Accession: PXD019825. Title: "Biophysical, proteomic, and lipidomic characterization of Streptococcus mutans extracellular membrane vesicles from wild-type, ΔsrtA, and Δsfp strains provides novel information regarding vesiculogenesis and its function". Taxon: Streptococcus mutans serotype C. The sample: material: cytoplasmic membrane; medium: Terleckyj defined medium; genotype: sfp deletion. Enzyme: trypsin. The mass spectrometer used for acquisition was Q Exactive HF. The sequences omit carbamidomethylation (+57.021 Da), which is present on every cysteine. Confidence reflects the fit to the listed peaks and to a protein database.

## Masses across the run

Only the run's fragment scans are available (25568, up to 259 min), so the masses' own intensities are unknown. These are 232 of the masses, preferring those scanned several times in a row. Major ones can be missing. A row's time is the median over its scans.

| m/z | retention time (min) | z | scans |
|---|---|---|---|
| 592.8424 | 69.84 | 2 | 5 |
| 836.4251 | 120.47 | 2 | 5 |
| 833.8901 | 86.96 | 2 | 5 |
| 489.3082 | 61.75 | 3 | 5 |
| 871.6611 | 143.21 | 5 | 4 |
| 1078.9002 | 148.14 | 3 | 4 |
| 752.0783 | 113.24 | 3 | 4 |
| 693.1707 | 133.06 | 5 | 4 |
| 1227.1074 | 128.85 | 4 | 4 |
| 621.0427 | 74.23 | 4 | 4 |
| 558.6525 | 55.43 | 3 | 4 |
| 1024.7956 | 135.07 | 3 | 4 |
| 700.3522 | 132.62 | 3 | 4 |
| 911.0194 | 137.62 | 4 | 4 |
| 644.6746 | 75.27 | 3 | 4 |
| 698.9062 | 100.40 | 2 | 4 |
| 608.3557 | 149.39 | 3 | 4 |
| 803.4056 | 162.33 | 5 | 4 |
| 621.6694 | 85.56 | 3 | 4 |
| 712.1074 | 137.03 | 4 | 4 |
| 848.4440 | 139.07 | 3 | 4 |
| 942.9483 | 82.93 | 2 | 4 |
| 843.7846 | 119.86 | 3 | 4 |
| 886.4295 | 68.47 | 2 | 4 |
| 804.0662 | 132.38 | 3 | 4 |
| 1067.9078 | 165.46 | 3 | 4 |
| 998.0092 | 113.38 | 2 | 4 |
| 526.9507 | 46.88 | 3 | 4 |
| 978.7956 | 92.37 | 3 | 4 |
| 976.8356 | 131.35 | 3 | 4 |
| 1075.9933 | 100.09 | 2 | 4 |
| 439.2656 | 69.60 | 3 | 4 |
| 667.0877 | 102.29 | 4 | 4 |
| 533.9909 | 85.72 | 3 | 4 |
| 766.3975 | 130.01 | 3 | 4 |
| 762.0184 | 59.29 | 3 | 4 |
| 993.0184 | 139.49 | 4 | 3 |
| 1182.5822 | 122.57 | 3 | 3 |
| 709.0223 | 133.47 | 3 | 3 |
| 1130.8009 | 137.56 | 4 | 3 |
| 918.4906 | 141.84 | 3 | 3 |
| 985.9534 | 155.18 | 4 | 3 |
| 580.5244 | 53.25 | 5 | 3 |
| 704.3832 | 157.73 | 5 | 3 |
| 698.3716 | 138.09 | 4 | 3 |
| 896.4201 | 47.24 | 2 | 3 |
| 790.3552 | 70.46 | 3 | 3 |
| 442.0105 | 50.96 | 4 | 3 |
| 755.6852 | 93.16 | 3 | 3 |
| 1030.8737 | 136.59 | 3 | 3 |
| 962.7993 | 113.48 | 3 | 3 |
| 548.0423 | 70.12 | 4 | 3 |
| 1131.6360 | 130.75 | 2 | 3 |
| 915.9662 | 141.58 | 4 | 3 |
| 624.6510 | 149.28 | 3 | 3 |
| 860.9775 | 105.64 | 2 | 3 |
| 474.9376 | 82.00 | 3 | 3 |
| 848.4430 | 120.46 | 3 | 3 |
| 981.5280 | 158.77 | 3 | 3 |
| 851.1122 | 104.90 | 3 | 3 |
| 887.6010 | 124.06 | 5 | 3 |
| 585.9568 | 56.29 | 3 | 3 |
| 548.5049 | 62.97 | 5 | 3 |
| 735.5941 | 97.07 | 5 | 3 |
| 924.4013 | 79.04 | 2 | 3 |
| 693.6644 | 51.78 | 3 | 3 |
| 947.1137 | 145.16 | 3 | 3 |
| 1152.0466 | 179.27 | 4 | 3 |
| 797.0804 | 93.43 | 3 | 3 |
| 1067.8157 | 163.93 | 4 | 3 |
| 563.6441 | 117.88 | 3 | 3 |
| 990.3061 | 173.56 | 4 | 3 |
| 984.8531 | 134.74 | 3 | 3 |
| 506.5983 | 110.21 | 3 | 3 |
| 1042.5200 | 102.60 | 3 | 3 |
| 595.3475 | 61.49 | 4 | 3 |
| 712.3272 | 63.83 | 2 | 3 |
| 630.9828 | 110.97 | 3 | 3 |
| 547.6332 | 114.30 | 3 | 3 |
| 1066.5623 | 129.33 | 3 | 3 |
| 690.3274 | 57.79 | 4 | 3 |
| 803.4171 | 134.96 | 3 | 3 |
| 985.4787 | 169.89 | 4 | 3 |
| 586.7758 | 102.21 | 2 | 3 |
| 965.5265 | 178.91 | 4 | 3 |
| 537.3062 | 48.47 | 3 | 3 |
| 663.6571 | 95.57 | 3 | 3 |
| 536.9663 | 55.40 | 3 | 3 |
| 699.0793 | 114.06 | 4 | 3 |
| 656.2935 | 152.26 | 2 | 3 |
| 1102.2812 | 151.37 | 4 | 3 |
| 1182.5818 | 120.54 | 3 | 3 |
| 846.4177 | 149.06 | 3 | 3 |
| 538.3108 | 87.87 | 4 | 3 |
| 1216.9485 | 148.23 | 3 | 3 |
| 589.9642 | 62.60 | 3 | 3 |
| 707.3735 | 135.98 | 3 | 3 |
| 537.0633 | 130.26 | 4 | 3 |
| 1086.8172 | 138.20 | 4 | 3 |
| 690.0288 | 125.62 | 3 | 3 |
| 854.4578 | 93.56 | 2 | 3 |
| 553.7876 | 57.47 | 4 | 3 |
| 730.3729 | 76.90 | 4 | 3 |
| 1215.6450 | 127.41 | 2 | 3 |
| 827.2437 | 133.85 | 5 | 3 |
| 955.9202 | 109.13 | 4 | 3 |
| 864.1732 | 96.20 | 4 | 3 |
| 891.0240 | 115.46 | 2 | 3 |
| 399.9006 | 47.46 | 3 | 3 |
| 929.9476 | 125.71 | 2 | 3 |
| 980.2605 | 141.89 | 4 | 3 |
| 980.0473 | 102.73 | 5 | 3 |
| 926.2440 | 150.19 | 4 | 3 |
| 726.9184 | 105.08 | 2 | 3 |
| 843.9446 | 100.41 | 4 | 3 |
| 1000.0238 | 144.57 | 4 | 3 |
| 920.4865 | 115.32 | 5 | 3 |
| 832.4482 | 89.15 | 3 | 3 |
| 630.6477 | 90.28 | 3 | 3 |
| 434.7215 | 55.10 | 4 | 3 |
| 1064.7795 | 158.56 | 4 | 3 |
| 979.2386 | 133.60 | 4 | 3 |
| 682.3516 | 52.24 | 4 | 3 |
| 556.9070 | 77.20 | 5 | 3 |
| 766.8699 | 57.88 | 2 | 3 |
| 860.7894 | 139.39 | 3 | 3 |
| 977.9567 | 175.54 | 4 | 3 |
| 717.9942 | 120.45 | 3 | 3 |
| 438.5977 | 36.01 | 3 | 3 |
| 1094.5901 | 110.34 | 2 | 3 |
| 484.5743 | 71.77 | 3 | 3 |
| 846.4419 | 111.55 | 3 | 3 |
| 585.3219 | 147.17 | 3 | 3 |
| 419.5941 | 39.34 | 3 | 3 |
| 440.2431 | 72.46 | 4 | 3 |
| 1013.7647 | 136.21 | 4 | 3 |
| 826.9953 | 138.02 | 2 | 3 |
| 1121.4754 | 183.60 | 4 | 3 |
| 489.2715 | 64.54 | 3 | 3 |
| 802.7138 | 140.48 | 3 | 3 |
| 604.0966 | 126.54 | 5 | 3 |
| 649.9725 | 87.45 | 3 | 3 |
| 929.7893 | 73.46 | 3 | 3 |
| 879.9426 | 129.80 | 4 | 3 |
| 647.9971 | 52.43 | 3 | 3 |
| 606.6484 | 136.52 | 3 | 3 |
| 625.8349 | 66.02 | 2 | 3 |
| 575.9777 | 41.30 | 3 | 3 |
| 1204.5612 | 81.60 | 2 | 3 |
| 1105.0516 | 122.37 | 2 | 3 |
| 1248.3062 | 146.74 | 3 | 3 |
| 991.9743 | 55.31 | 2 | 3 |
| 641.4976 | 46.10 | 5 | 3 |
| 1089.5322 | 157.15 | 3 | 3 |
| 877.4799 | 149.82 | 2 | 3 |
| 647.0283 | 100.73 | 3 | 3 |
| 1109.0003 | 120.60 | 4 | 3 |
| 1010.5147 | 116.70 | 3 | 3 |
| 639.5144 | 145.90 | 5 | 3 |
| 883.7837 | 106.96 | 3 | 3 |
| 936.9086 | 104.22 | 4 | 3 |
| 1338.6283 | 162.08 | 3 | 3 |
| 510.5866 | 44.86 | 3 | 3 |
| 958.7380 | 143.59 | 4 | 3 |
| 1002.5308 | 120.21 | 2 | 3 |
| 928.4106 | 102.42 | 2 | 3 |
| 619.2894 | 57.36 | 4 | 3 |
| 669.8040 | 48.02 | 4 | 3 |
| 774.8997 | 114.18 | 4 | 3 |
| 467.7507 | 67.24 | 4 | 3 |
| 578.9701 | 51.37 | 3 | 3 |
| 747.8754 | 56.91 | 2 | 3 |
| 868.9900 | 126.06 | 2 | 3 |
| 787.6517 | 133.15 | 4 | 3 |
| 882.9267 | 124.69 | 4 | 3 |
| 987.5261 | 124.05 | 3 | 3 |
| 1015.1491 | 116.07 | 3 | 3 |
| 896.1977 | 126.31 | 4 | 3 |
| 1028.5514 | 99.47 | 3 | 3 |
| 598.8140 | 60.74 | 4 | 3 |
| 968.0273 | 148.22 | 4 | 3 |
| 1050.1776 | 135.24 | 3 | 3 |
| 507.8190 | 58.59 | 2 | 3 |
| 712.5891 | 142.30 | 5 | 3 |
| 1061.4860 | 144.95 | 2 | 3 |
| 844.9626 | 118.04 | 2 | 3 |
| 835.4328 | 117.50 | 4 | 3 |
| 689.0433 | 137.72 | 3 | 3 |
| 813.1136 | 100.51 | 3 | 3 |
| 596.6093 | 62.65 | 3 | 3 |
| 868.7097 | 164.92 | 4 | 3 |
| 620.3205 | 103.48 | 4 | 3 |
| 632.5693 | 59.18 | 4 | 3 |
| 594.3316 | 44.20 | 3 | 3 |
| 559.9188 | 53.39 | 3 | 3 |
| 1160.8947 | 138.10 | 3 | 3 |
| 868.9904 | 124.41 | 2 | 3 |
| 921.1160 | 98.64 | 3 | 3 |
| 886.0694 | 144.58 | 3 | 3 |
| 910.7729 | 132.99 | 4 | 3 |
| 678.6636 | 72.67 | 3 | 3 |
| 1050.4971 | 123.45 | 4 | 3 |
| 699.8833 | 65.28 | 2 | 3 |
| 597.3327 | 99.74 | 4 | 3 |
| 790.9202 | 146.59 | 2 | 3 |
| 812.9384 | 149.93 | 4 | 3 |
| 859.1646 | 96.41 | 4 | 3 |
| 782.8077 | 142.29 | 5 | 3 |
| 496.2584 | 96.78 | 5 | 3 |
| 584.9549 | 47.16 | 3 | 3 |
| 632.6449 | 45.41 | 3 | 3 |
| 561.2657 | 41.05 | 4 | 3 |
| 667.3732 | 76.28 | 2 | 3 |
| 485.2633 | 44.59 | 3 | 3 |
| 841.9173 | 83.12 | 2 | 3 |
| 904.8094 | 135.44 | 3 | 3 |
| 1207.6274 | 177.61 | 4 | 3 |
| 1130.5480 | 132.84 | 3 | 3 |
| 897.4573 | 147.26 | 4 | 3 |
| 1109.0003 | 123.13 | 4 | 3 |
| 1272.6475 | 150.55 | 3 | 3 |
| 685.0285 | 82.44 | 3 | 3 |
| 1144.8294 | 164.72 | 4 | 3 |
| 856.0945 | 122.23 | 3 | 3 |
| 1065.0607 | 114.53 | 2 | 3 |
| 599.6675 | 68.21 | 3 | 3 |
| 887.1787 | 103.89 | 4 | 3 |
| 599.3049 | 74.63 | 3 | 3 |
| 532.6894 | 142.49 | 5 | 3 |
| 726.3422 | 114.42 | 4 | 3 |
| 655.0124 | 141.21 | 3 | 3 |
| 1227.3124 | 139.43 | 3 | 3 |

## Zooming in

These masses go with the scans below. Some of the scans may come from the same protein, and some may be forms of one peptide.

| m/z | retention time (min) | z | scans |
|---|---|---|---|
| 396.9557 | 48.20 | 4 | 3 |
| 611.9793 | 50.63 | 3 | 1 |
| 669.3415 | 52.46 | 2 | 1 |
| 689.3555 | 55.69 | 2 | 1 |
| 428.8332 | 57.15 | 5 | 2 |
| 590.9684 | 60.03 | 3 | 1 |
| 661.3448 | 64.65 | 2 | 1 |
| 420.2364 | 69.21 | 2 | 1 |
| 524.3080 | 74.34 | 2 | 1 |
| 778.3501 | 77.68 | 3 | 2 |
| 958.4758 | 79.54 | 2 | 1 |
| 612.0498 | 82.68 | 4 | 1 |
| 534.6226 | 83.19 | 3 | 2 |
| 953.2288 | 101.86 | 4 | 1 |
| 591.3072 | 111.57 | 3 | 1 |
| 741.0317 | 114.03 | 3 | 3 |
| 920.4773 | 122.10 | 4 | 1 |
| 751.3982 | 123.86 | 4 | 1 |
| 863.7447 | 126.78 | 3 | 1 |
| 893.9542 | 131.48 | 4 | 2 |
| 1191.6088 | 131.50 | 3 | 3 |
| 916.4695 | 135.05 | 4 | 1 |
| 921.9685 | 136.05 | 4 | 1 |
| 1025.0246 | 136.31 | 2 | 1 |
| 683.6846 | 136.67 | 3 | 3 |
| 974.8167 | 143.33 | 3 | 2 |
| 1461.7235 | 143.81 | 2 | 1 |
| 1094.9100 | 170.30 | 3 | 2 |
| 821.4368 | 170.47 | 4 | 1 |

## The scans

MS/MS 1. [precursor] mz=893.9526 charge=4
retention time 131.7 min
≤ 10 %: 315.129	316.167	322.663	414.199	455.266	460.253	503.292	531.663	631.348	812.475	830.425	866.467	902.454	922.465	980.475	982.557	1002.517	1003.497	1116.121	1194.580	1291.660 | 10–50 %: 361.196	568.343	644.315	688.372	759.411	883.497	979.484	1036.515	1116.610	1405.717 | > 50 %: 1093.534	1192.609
Peak identities: 460.253 int VFVN | 503.292 y5+ | 568.343 b5+ | 631.348 y6+ | 688.372 y7+ | 759.411 y8+ | 812.475 b7+ | 866.467 b8-NH3+ | 883.497 b8+ | 922.465 y9+ | 979.484 y10+ | 982.557 b9+ | 1036.515 y11+ | 1093.534 y12+ | 1192.609 y13+ | 1291.660 y14+ | 1405.717 y15+
Putative peptide: LVINQPFAVTSTEGSYDVFVNVVGGGYAGQSGAIR
Confidence: 0.90
From: Small ribosomal subunit protein uS9 (rpsI, Q8DW97)

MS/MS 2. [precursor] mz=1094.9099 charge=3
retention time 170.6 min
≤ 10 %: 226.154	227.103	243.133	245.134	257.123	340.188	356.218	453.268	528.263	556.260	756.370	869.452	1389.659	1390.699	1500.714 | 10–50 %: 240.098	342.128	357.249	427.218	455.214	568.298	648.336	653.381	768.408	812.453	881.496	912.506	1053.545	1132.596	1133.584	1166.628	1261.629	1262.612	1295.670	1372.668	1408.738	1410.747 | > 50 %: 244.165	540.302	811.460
Peak identities: 226.154 y2-H2O+ | 227.103 int PE | 243.133 int LE | 244.165 y2+ | 245.134 int LM | 257.123 int QQ | 340.188 int PLE | 342.128 int PED | 356.218 int LEL | 357.249 y3+ | 427.218 b4+ | 453.268 int PLEL | 455.214 int PEDI | 540.302 b5+ | 568.298 int PEDIL | 653.381 b6+ | 768.408 b7+ | 811.460 y7+ | 881.496 b8+ | 912.506 y8+ | 1053.545 b10+ | 1132.596 y10+ | 1166.628 b11+ | 1261.629 y11+ | 1295.670 b12+ | 1372.668 y12-NH3+ | 1500.714 y13-NH3+
Putative peptide: SPLELIDLGDIELLMLQQEGYTPEDILPK
Confidence: 0.99
From: a variant or close relative of Glutathione biosynthesis bifunctional protein GshAB (gshAB, Q8DW15)

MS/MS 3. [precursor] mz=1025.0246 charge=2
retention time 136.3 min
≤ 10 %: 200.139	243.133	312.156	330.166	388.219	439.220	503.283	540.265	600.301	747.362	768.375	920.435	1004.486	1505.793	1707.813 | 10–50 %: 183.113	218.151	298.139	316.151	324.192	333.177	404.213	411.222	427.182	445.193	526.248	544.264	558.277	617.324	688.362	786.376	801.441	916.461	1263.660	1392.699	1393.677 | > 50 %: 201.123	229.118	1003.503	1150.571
Peak identities: 200.139 y2-H2O+ | 201.123 a2+ | 218.151 y2+ | 229.118 b2+ | 243.133 int LE | 312.156 int SLE-H2O | 316.151 y3-NH3+ | 324.192 b3-H2O+ | 330.166 int SLE | 333.177 y3+ | 404.213 y4+ | 439.220 b4-H2O+ | 445.193 int DSLE | 503.283 y5+ | 526.248 b5-H2O+ | 544.264 b5+ | 600.301 y6-NH3+ | 617.324 y6+ | 688.362 y7+ | 768.375 b7-H2O+ | 786.376 b7+ | 801.441 y8+ | 916.461 y9+ | 1003.503 y10+ | 1150.571 y11+ | 1263.660 y12+ | 1392.699 y13+ | 1505.793 y14+ | 1707.813 y16+
Putative peptide: EVIDSLEIFSDLANVADAK
Confidence: 0.99
From: O-acetylhomoserine sulfhydrylase (cysD, Q8DTY7)

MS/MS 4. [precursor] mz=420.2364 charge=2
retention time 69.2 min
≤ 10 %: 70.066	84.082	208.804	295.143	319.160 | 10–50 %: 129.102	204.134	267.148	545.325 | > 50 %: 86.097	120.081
Peak identities: 84.082 imm(K-NH3) | 86.097 imm(L/I) | 120.081 imm(F) | 129.102 y1-H2O+ | 204.134 y2+ | 267.148 a2+ | 295.143 b2+ | 319.160 y3+ | 545.325 y5+
Putative peptide: FFILDGK
Confidence: 0.98
From: Glutathione biosynthesis bifunctional protein GshAB (gshAB, Q8DW15)

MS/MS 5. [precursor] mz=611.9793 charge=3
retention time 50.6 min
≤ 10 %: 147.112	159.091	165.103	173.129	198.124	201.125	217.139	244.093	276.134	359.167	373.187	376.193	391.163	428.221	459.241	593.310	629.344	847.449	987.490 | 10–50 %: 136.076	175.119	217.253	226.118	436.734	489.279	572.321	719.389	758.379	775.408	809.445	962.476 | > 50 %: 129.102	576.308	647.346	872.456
Peak identities: 173.129 int SL-CO | 175.119 y1+ | 198.124 int PQ-CO | 201.125 int SL | 226.118 int PQ | 244.093 int QD | 276.134 int FQ | 359.167 y3-NH3+ | 373.187 int QMI | 376.193 y3+ | 391.163 int FQD | 428.221 y8-NH3++ | 436.734 y8++ | 459.241 b4+ | 489.279 y4+ | 572.321 b5+ | 576.308 y5+ | 629.344 y6-H2O+ | 647.346 y6+ | 719.389 b6+ | 758.379 y7-NH3+ | 775.408 y7+ | 847.449 b7+ | 872.456 y8+ | 962.476 b8+ | 987.490 y9+
Putative peptide: KAQMIFQDPQASLNSR
Confidence: 0.99
From: Oligopeptide transport ATP-binding protein OppF (oppF, P72479)

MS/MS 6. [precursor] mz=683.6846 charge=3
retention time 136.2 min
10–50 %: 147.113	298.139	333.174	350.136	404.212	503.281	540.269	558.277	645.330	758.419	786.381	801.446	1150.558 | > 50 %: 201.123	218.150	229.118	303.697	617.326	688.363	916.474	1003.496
The same neutral mass as scan 3, in a different charge state and at about the same time. The peaks in common include scan 3's y4+, y5+, y6+, y7+, y8+, y9+, y10+ and y11+.
Peak identities: 147.113 y1+ | 201.123 a2+ | 218.150 y2+ | 229.118 b2+ | 333.174 y3+ | 350.136 int FSD | 404.212 y4+ | 503.281 y5+ | 617.326 y6+ | 688.363 y7+ | 786.381 b7+ | 801.446 y8+ | 916.474 y9+ | 1003.496 y10+ | 1150.558 y11+
Putative peptide: EVIDSLEIFSDLANVADAK
Confidence: 0.99
From: O-acetylhomoserine sulfhydrylase (cysD, Q8DTY7)

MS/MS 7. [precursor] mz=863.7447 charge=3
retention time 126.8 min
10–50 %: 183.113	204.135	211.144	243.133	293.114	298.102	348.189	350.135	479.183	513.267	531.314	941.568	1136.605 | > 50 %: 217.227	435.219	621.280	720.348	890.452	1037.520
Peak identities: 204.135 y2+ | 293.114 int YE | 348.189 y4+ | 350.135 int SFD | 435.219 y5+ | 513.267 b5+ | 621.280 y7+ | 720.348 y8+ | 890.452 y10+ | 1037.520 y11+ | 1136.605 y12+
Putative peptide: AIDNVSFDIYEGEVFGLVGESGSGK
Confidence: 0.90
From: Oligopeptide transport ATP-binding protein OppF (oppF, P72479) (or a close relative)

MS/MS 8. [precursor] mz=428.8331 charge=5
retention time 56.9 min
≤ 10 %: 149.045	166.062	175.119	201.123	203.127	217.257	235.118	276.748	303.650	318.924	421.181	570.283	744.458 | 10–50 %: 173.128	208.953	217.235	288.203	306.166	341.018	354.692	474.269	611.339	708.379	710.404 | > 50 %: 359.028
Peak identities: 175.119 y1+ | 288.203 y2+ | 306.166 y5++ | 354.692 y6++ | 421.181 int PHAD | 474.269 y4+ | 708.379 y6+
Putative peptide: ITVNKKDVEEYIPHADLR
Confidence: 0.90
From: Small ribosomal subunit protein uS9 (rpsI, Q8DW97)

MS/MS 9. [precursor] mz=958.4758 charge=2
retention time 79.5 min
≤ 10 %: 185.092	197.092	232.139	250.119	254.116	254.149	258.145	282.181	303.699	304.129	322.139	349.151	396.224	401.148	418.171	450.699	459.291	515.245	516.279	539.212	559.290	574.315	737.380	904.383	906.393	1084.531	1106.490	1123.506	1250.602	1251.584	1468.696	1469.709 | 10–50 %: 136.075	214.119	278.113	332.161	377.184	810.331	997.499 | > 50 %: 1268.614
Peak identities: 136.075 imm(Y) | 185.092 int PS | 197.092 b2-NH3+ | 214.119 b2+ | 250.119 int NY-CO | 258.145 y2-NH3+ | 278.113 int NY | 304.129 int YAS-H2O | 322.139 int YAS | 349.151 int NYA | 377.184 b3+ | 459.291 y4+ | 539.212 int PYYD | 574.315 y5+ | 737.380 y6+ | 997.499 y8+ | 1084.531 y9+ | 1250.602 y11-H2O+ | 1251.584 y11-NH3+ | 1268.614 y11+
Putative peptide: VNYASLPSSPYYDLAQK
Confidence: 0.99
From: O-acetylhomoserine sulfhydrylase (cysD, Q8DTY7)

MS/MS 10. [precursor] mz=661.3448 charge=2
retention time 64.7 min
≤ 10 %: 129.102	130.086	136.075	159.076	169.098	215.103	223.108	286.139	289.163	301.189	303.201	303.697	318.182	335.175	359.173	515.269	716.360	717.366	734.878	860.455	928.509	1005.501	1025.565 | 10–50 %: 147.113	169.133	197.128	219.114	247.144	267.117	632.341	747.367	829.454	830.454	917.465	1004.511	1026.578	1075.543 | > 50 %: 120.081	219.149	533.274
Peak identities: 120.081 imm(F) | 129.102 y1-H2O+ | 130.086 y1-NH3+ | 147.113 y1+ | 159.076 int AS | 169.133 int VP-CO | 197.128 int VP | 215.103 int DV | 219.149 a2+ | 247.144 b2+ | 286.139 int GID | 318.182 b3+ | 335.175 y3+ | 515.269 y5-H2O+ | 533.274 y5+ | 632.341 y6+ | 747.367 y7+ | 860.455 y8+ | 917.465 y9+ | 1004.511 y10+ | 1075.543 y11+
Putative peptide: FVASGIDVPTGMK
Confidence: 0.99
From: Phospho-2-dehydro-3-deoxyheptonate aldolase (aroG, Q8DSF2)

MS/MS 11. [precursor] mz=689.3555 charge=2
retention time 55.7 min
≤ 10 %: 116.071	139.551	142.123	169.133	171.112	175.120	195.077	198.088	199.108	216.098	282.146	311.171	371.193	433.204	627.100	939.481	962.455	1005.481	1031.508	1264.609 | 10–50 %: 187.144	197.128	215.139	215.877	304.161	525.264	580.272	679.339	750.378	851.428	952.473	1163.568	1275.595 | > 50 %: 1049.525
Peak identities: 171.112 int AV | 175.120 y1+ | 187.144 a2+ | 197.128 b2-H2O+ | 198.088 int TN-H2O | 199.108 int PT | 215.139 b2+ | 216.098 int TN | 304.161 y2+ | 311.171 b3-H2O+ | 371.193 int PTTA | 433.204 y3+ | 525.264 y9++ | 580.272 y4+ | 679.339 y5+ | 750.378 y6+ | 851.428 y7+ | 952.473 y8+ | 1031.508 y9-H2O+ | 1049.525 y9+ | 1163.568 y10+ | 1264.609 y11+
Putative peptide: ITNPTTAVFEER
Confidence: 0.99
From: O-acetylhomoserine sulfhydrylase (cysD, Q8DTY7)

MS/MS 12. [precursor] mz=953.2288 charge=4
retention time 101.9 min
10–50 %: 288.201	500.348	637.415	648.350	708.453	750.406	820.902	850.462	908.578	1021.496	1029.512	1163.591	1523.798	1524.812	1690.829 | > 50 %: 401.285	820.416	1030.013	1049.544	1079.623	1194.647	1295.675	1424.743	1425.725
Peak identities: 288.201 y2+ | 401.285 y3+ | 500.348 y4+ | 637.415 y5+ | 648.350 y12++ | 708.453 y6+ | 820.416 b15++ | 850.462 b8+ | 908.578 y8+ | 1029.512 y19++ | 1049.544 b10+ | 1079.623 y10+ | 1163.591 b11+ | 1194.647 y11+ | 1295.675 y12+ | 1424.743 y13+ | 1523.798 y14+ | 1524.812 y14+ isotope
Putative peptide: VMLNALHAAQNSQNFIYNGAEVETDGNSLAHVILR
Confidence: 0.90
From: Phospho-2-dehydro-3-deoxyheptonate aldolase (aroG, Q8DSF2)

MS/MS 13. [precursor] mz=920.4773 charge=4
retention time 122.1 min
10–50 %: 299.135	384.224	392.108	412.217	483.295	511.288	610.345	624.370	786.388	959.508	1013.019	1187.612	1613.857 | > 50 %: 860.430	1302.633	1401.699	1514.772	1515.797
Peak identities: 299.135 int PSN | 392.108 int DEM[Oxidation] | 412.217 int PSNL | 511.288 int PSNLV | 610.345 y6+ | 624.370 int PSNLVL | 860.430 y8+ | 959.508 y9+ | 1013.019 y19++ | 1187.612 y11+ | 1302.633 y12+ | 1401.699 y13+ | 1514.772 y14+ | 1613.857 y15+
Putative peptide: VITETGLTTADEM[Oxidation]LYPSNLVLVDDLVSYHAVGAR
Confidence: 0.60
From: Phospho-2-dehydro-3-deoxyheptonate aldolase (aroG, Q8DSF2), if the peptide is right

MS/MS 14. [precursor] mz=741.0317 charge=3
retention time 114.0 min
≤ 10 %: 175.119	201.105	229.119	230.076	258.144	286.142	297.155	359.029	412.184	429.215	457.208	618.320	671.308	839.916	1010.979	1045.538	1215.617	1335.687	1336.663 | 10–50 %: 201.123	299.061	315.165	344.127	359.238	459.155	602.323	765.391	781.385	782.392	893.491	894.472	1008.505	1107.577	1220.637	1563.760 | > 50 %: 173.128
Peak identities: none made
Putative peptide: unknown

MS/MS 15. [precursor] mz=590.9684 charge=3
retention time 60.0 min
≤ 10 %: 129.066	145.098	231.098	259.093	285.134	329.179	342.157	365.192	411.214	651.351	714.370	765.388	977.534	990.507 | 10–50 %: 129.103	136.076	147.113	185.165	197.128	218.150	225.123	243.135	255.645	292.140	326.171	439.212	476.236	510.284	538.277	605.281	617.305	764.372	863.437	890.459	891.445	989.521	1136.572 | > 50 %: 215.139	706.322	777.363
Peak identities: 129.103 y1-H2O+ | 147.113 y1+ | 215.139 a2+ | 218.150 y2+ | 225.123 b2-H2O+ | 231.098 int TE | 243.135 b2+ | 259.093 int EE | 285.134 int HF | 292.140 int PGH | 326.171 b3-H2O+ | 329.179 y3-H2O+ | 342.157 int GHF | 439.212 int PGHF | 476.236 y4+ | 538.277 int PGHFV | 605.281 y5+ | 617.305 b6-H2O+ | 706.322 y6+ | 714.370 y13++ | 764.372 b7-H2O+ | 777.363 y7+ | 863.437 b8-H2O+ | 890.459 y8+ | 989.521 y9+ | 1136.572 y10+
Putative peptide: EITPGHFVLATEEEAK
Confidence: 0.99
From: Oligopeptide transport ATP-binding protein OppF (oppF, P72479)

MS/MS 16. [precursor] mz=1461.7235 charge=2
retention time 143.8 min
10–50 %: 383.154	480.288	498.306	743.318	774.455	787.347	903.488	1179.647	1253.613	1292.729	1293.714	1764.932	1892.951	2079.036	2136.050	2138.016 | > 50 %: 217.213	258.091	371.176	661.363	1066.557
Peak identities: 258.091 int PC | 480.288 y4-H2O+ | 498.306 y4+ | 661.363 y5+ | 743.318 int PCLGWE | 774.455 y6+ | 787.347 b7+ | 903.488 y7+ | 1066.557 y8+ | 1179.647 y9+ | 1253.613 y20++ | 1292.729 y10+ | 1892.951 y15+ | 2079.036 y16+ | 2136.050 y17+
Putative peptide: SITDPCLGWENTQQLIYEIYHTLK
Confidence: 0.90
From: Phospho-2-dehydro-3-deoxyheptonate aldolase (aroG, Q8DSF2)

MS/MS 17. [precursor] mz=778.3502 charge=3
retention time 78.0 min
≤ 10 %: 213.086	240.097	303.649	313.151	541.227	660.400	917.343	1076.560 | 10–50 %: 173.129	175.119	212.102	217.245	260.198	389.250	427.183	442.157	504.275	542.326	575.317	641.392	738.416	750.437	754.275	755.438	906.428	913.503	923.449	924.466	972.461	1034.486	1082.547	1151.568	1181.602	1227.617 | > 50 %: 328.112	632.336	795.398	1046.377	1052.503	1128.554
Peak identities: 260.198 y2+ | 750.437 y6+ | 754.275 b8+ | 913.503 y7+ | 917.343 b9+ | 1046.377 b10+ | 1076.560 y8+
Putative peptide: GGSNEHGDYEPNYYYDVLLK
Confidence: 0.90
From: Phospho-2-dehydro-3-deoxyheptonate aldolase (aroG, Q8DSF2)

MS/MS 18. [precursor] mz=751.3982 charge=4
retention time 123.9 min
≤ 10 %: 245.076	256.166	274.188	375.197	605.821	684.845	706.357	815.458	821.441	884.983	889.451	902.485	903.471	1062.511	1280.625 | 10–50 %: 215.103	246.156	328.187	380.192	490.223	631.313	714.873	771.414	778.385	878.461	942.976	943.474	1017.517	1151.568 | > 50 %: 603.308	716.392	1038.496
Peak identities: none made
Putative peptide: not identified
A peptide near this m/z would explain some peaks: KENMVQRPLNFALVDEVDSVLIDEAR [z=4] - 246.156 y2+ | 375.197 y3+ | 490.223 y4+ | 603.308 y5+ | 716.392 y6+ | 815.458 y7+ | 1017.517 y9+

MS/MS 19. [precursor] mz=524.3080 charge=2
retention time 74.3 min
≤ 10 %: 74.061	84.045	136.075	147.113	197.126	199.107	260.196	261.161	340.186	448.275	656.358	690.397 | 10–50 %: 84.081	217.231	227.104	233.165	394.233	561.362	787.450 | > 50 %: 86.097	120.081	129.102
Peak identities: 74.061 imm(T) | 84.045 imm(E-H2O) | 84.081 imm(K-NH3) | 86.097 imm(L/I) | 120.081 imm(F) | 199.107 int PE-CO | 227.104 int PE | 233.165 a2+ | 260.196 y2+ | 261.161 b2+ | 340.186 int PEI | 394.233 y7++ | 448.275 y4+ | 561.362 y5+ | 656.358 int PEISTK | 690.397 y6+ | 787.450 y7+
Putative peptide: LFPEISTKI
Confidence: 0.99
From: Glutathione biosynthesis bifunctional protein GshAB (gshAB, Q8DW15)

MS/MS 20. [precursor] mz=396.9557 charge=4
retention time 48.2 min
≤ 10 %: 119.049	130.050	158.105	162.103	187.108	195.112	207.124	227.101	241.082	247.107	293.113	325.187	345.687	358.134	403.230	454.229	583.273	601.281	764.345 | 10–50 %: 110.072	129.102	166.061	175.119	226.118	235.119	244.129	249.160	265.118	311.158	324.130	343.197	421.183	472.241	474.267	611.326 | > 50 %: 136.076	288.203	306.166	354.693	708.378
Against scan 8, the neutral mass is about 555.34 Da lighter. Shared peaks include scan 8's y1+, y2+, y4+, y5++, y6+ and y6++.
Peak identities: 110.072 imm(H) | 136.076 imm(Y) | 175.119 y1+ | 207.124 int PH-CO | 226.118 b2-H2O+ | 227.101 b2-NH3+ | 235.119 int PH | 244.129 b2+ | 265.118 int EY-CO | 288.203 y2+ | 293.113 int EY | 306.166 y5++ | 324.130 int HAD | 325.187 b3-H2O+ | 343.197 b3+ | 345.687 y6-H2O++ | 354.693 y6++ | 403.230 y3+ | 421.183 int PHAD | 454.229 b4-H2O+ | 472.241 b4+ | 474.267 y4+ | 583.273 b5-H2O+ | 601.281 b5+ | 611.326 y5+ | 708.378 y6+ | 764.345 b6+
Putative peptide: KDVEEYIPHADLR
Confidence: 0.99
From: Small ribosomal subunit protein uS9 (rpsI, Q8DW97)

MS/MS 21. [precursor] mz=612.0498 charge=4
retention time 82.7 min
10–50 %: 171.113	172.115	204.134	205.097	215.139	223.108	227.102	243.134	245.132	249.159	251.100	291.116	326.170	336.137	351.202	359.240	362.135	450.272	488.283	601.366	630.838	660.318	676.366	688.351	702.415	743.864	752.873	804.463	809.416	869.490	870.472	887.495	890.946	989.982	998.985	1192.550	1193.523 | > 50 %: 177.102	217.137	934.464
Peak identities: 177.102 a2+ | 204.134 y2+ | 205.097 b2+ | 215.139 int IE-CO | 217.137 int MI-CO | 223.108 int SY-CO | 227.102 int PE | 243.134 int IE | 245.132 int MI | 251.100 int SY | 326.170 int PEV | 336.137 b3+ | 351.202 y3+ | 450.272 y4+ | 630.838 y11++ | 676.366 y6+ | 688.351 y12++ | 743.864 y13-H2O++ | 752.873 y13++ | 804.463 y7+ | 809.416 y14++ | 890.946 y15++ | 934.464 y16++ | 989.982 y17-H2O++ | 998.985 y17++
Putative peptide: GFMIESYLEDGRQDKPEVFGK
Confidence: 0.99
From: Phospho-2-dehydro-3-deoxyheptonate aldolase (aroG, Q8DSF2)
Probably mixed in: VATSIYGTIKPDPTLGQTIEIAR [z=4] - 171.113 b2+ | 359.240 y3+ | 488.283 y4+ | 601.366 y5+ | 702.415 y6+ | 887.495 y8+

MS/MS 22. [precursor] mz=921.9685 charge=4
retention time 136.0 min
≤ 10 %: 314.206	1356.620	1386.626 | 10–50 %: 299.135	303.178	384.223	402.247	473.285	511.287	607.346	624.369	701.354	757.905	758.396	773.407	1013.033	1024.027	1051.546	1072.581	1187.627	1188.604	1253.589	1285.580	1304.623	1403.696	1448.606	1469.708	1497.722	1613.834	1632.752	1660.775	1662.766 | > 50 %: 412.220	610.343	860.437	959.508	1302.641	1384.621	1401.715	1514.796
Peak identities: 299.135 int PSN | 303.178 y3+ | 314.206 b3+ | 402.247 y4+ | 412.220 int PSNL | 473.285 y5+ | 511.287 int PSNLV | 610.343 y6+ | 624.369 int PSNLVL | 701.354 y13++ | 757.905 y14++ | 773.407 y7+ | 860.437 y8+ | 959.508 y9+ | 1013.033 y19++ | 1072.581 y10+ | 1187.627 y11+ | 1253.589 b12+ | 1302.641 y12+ | 1384.621 b13+ | 1401.715 y13+ | 1497.722 b14+ | 1514.796 y14+ | 1660.775 b15+
Putative peptide: VITETGLTTADEMLYPSNLVLVDDLVSYHAVGAR and a sodium ion in place of a proton (+21.982 Da), position not fixed by the fragments
Confidence: 0.90
From: Phospho-2-dehydro-3-deoxyheptonate aldolase (aroG, Q8DSF2)

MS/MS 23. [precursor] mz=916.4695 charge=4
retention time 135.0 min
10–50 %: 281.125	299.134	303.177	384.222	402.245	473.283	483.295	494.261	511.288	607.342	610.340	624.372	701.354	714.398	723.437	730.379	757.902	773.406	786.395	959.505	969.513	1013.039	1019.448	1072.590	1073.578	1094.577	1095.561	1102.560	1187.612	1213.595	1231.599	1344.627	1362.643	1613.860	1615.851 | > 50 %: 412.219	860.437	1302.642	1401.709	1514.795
Compared with scan 22, the neutral mass is about 22.00 Da lighter. Shared peaks include that scan's y10+, y11+, y12+, y13+, y13++, y14+, y14++ and y19++. Moved by the same mass: scan 22's b12+ to 1231.599, b13+ to 1362.643.
Peak identities: 281.125 int PSN-H2O | 299.134 int PSN | 303.177 y3+ | 402.245 y4+ | 412.219 int PSNL | 473.283 y5+ | 511.288 int PSNLV | 610.340 y6+ | 624.372 int PSNLVL | 701.354 y13++ | 714.398 b7+ | 757.902 y14++ | 773.406 y7+ | 860.437 y8+ | 959.505 y9+ | 969.513 b10-H2O+ | 1013.039 y19++ | 1072.590 y10+ | 1094.577 y20++ | 1102.560 b11+ | 1187.612 y11+ | 1213.595 b12-H2O+ | 1231.599 b12+ | 1302.642 y12+ | 1344.627 b13-H2O+ | 1362.643 b13+ | 1401.709 y13+ | 1514.795 y14+ | 1613.860 y15+
Putative peptide: VITETGLTTADEMLYPSNLVLVDDLVSYHAVGAR
Confidence: 0.99
From: Phospho-2-dehydro-3-deoxyheptonate aldolase (aroG, Q8DSF2)

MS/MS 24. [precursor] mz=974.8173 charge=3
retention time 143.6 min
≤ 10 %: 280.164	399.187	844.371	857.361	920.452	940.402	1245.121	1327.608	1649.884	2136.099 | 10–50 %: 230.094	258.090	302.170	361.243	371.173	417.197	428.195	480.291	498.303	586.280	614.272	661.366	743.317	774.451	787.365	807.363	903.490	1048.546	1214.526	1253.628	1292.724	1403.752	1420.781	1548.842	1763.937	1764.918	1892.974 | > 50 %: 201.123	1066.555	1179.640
Same neutral mass as scan 16, in a different charge state and at about the same time. Shared peaks include that scan's y5+, y6+, y7+, y8+, y9+, y10+, y15+ and y20++.
Peak identities: 201.123 b2+ | 230.094 int PC-CO | 258.090 int PC | 302.170 b3+ | 361.243 y3+ | 371.173 int PCL | 399.187 b4-H2O+ | 417.197 b4+ | 428.195 int PCLG | 480.291 y4-H2O+ | 498.303 y4+ | 614.272 int PCLGW | 661.366 y5+ | 743.317 int PCLGWE | 774.451 y6+ | 787.365 b7+ | 903.490 y7+ | 1048.546 y8-H2O+ | 1066.555 y8+ | 1179.640 y9+ | 1245.121 y20-NH3++ | 1253.628 y20++ | 1292.724 y10+ | 1403.752 y11-NH3+ | 1420.781 y11+ | 1548.842 y12+ | 1649.884 y13+ | 1763.937 y14+ | 1892.974 y15+
Putative peptide: SITDPCLGWENTQQLIYEIYHTLK
Confidence: 0.99
From: Phospho-2-dehydro-3-deoxyheptonate aldolase (aroG, Q8DSF2)

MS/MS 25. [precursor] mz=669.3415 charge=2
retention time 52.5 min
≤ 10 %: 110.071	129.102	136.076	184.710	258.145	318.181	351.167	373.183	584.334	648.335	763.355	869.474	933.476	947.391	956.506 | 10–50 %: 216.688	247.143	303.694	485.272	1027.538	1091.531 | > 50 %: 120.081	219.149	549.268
Compared with scan 10, the neutral mass is about 15.99 Da heavier. Shared peaks include that scan's b2+ and b3+. Shifted by that mass: scan 10's y3+ to 351.167, y5+ to 549.268, y6+ to 648.335, y7+ to 763.355, y9+ to 933.476.
Peak identities: 120.081 imm(F) | 129.102 y1-H2O+ | 219.149 a2+ | 247.143 b2+ | 258.145 int VAS | 318.181 b3+ | 351.167 y3+ | 373.183 y7-H2O++ | 485.272 y5-CH4SO+ | 549.268 y5+ | 584.334 y6-CH4SO+ | 648.335 y6+ | 763.355 y7+ | 869.474 y9-CH4SO+ | 933.476 y9+ | 956.506 y10-CH4SO+ | 1027.538 y11-CH4SO+ | 1091.531 y11+
Putative peptide: FVASGIDVPTGM[Oxidation]K
Confidence: 0.99
From: Phospho-2-dehydro-3-deoxyheptonate aldolase (aroG, Q8DSF2)

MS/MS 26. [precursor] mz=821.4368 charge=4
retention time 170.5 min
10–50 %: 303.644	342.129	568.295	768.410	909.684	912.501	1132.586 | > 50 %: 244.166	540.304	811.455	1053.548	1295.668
The same neutral mass as scan 2, in a different charge state and at about the same time. The peaks in common include scan 2's b5+, b7+, b10+, b12+, y2+, y7+, y8+ and y10+.
Peak identities: 244.166 y2+ | 342.129 int PED | 540.304 b5+ | 568.295 int PEDIL | 768.410 b7+ | 811.455 y7+ | 912.501 y8+ | 1053.548 b10+ | 1132.586 y10+ | 1295.668 b12+
Putative peptide: SPLELIDLGDIELLMLQQEGYTPEDILPK
Confidence: 0.90
From: a variant or close relative of Glutathione biosynthesis bifunctional protein GshAB (gshAB, Q8DW15)

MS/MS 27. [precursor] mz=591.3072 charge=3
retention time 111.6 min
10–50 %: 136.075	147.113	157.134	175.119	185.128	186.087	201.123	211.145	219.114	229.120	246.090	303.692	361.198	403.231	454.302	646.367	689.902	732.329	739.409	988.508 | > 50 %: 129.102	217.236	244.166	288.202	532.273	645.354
Peak identities: 175.119 y1+ | 288.202 y2+ | 403.231 y3+ | 532.273 y4+ | 645.354 y5+ | 988.508 y8+
Putative peptide: VSIGLENADDLIEDLR
Confidence: 0.90
From: O-acetylhomoserine sulfhydrylase (cysD, Q8DTY7)

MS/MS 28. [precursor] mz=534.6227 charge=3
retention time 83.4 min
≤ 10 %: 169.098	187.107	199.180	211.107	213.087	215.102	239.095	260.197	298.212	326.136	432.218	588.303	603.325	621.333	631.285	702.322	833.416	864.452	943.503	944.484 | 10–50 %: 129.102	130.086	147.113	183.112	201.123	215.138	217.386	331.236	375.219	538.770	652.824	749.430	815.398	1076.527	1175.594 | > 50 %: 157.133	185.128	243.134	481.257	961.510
Peak identities: 129.102 y1-H2O+ | 130.086 y1-NH3+ | 147.113 y1+ | 157.133 a2+ | 185.128 b2+ | 187.107 int VD-CO | 213.087 int DP | 215.102 int VD | 215.138 int LE-CO | 243.134 int LE | 260.197 y2+ | 298.212 b3+ | 331.236 y3+ | 375.219 y6++ | 481.257 y8++ | 538.770 y9++ | 588.303 y10++ | 631.285 int PDFRD | 652.824 y11++ | 702.322 int PDFRDA | 749.430 y6+ | 864.452 y7+ | 943.503 y8-H2O+ | 944.484 y8-NH3+ | 961.510 y8+ | 1076.527 y9+ | 1175.594 y10+
Putative peptide: ALLEVDPDFRDALK
Confidence: 0.99
From: Small ribosomal subunit protein uS9 (rpsI, Q8DW97)

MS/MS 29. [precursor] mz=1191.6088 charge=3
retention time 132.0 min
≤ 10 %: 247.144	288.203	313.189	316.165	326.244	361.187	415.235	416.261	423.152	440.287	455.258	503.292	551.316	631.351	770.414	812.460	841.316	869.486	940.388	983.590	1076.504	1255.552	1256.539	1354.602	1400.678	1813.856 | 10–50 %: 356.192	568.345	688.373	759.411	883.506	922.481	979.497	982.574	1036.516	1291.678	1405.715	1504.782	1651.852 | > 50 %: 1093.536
Same neutral mass as scan 1, in a different charge state and at about the same time. Recurring here: that scan's y7+, y8+, y9+, y10+, y11+, y12+, y14+ and y15+.
Peak identities: 247.144 int VF | 288.203 y2+ | 313.189 int VNV | 316.165 int PFA | 326.244 b3+ | 356.192 int INQ | 361.187 int FVN | 415.235 int PFAV | 416.261 y4+ | 423.152 int GSYD | 440.287 b4+ | 455.258 int VINQ | 503.292 y5+ | 551.316 b5-NH3+ | 568.345 b5+ | 631.351 y6+ | 688.373 y7+ | 759.411 y8+ | 812.460 b7+ | 883.506 b8+ | 922.481 y9+ | 979.497 y10+ | 982.574 b9+ | 1036.516 y11+ | 1076.504 y12-NH3+ | 1093.536 y12+ | 1291.678 y14+ | 1405.715 y15+ | 1504.782 y16+ | 1651.852 y17+
Putative peptide: LVINQPFAVTSTEGSYDVFVNVVGGGYAGQSGAIR
Confidence: 0.99
From: Small ribosomal subunit protein uS9 (rpsI, Q8DW97)

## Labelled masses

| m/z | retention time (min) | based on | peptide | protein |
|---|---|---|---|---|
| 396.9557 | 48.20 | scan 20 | KDVEEYIPHADLR | rpsI |
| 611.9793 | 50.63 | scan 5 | KAQMIFQDPQASLNSR | oppF |
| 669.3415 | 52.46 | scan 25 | FVASGIDVPTGM[Oxidation]K | aroG |
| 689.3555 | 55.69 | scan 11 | ITNPTTAVFEER | cysD |
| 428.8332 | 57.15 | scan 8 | ITVNKKDVEEYIPHADLR | rpsI |
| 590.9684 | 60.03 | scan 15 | EITPGHFVLATEEEAK | oppF |
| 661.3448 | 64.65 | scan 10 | FVASGIDVPTGMK | aroG |
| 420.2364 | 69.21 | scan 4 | FFILDGK | gshAB |
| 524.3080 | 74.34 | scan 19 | LFPEISTKI | gshAB |
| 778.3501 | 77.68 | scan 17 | GGSNEHGDYEPNYYYDVLLK | aroG |
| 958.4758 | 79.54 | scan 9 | VNYASLPSSPYYDLAQK | cysD |
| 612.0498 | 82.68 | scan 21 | GFMIESYLEDGRQDKPEVFGK | aroG |
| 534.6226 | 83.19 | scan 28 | ALLEVDPDFRDALK | rpsI |
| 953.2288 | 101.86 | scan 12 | VMLNALHAAQNSQNFIYNGAEVETDGNSLAHVILR | aroG |
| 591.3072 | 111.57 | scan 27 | VSIGLENADDLIEDLR | cysD |
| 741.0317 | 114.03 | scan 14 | unassigned | - |
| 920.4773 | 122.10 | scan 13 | VITETGLTTADEM[Oxidation]LYPSNLVLVDDLVSYHAVGAR (uncertain) | aroG, if the peptide is right |
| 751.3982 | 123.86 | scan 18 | unassigned | - |
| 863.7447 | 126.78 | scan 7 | AIDNVSFDIYEGEVFGLVGESGSGK | oppF (or a close relative) |
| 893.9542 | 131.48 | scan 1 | LVINQPFAVTSTEGSYDVFVNVVGGGYAGQSGAIR | rpsI |
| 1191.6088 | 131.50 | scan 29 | LVINQPFAVTSTEGSYDVFVNVVGGGYAGQSGAIR | rpsI |
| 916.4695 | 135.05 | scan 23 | VITETGLTTADEMLYPSNLVLVDDLVSYHAVGAR | aroG |
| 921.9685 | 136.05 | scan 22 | VITETGLTTADEMLYPSNLVLVDDLVSYHAVGAR plus a sodium ion in place of a proton (+21.982 Da), site not determined | aroG |
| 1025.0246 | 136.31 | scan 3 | EVIDSLEIFSDLANVADAK | cysD |
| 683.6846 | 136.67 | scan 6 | EVIDSLEIFSDLANVADAK | cysD |
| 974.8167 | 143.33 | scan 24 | SITDPCLGWENTQQLIYEIYHTLK | aroG |
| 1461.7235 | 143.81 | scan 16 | SITDPCLGWENTQQLIYEIYHTLK | aroG |
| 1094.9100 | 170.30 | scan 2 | SPLELIDLGDIELLMLQQEGYTPEDILPK | a variant or close relative of gshAB |
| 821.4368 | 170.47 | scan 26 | SPLELIDLGDIELLMLQQEGYTPEDILPK | a variant or close relative of gshAB |

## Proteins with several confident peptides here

- Scans 1, 8, 20, 28 and 29: 4 peptides of Small ribosomal subunit protein uS9 (rpsI, Q8DW97). These scans cover residues 28-80 and 86-99 of its 130 residues.
- Scans 2, 4, 19 and 26: 3 peptides of Glutathione biosynthesis bifunctional protein GshAB (gshAB, Q8DW15) or of its close relatives.
- Scans 3, 6, 9, 11 and 27: 4 peptides of O-acetylhomoserine sulfhydrylase (cysD, Q8DTY7). These scans cover residues 70-81, 328-344, 367-385 and 416-431 of its 437 residues.
- Scans 5, 7 and 15: 3 peptides of Oligopeptide transport ATP-binding protein OppF (oppF, P72479). These scans cover residues 28-52, 91-106 and 288-303 of its 308 residues. 1 of the peptides could also come from a close relative.
- Scans 10, 12, 16, 17, 21, 22, 23, 24 and 25: 6 peptides of Phospho-2-dehydro-3-deoxyheptonate aldolase (aroG, Q8DSF2). These scans cover residues 127-160, 169-181, 190-244 and 298-342 of its 344 residues. Scan 13 may belong here too.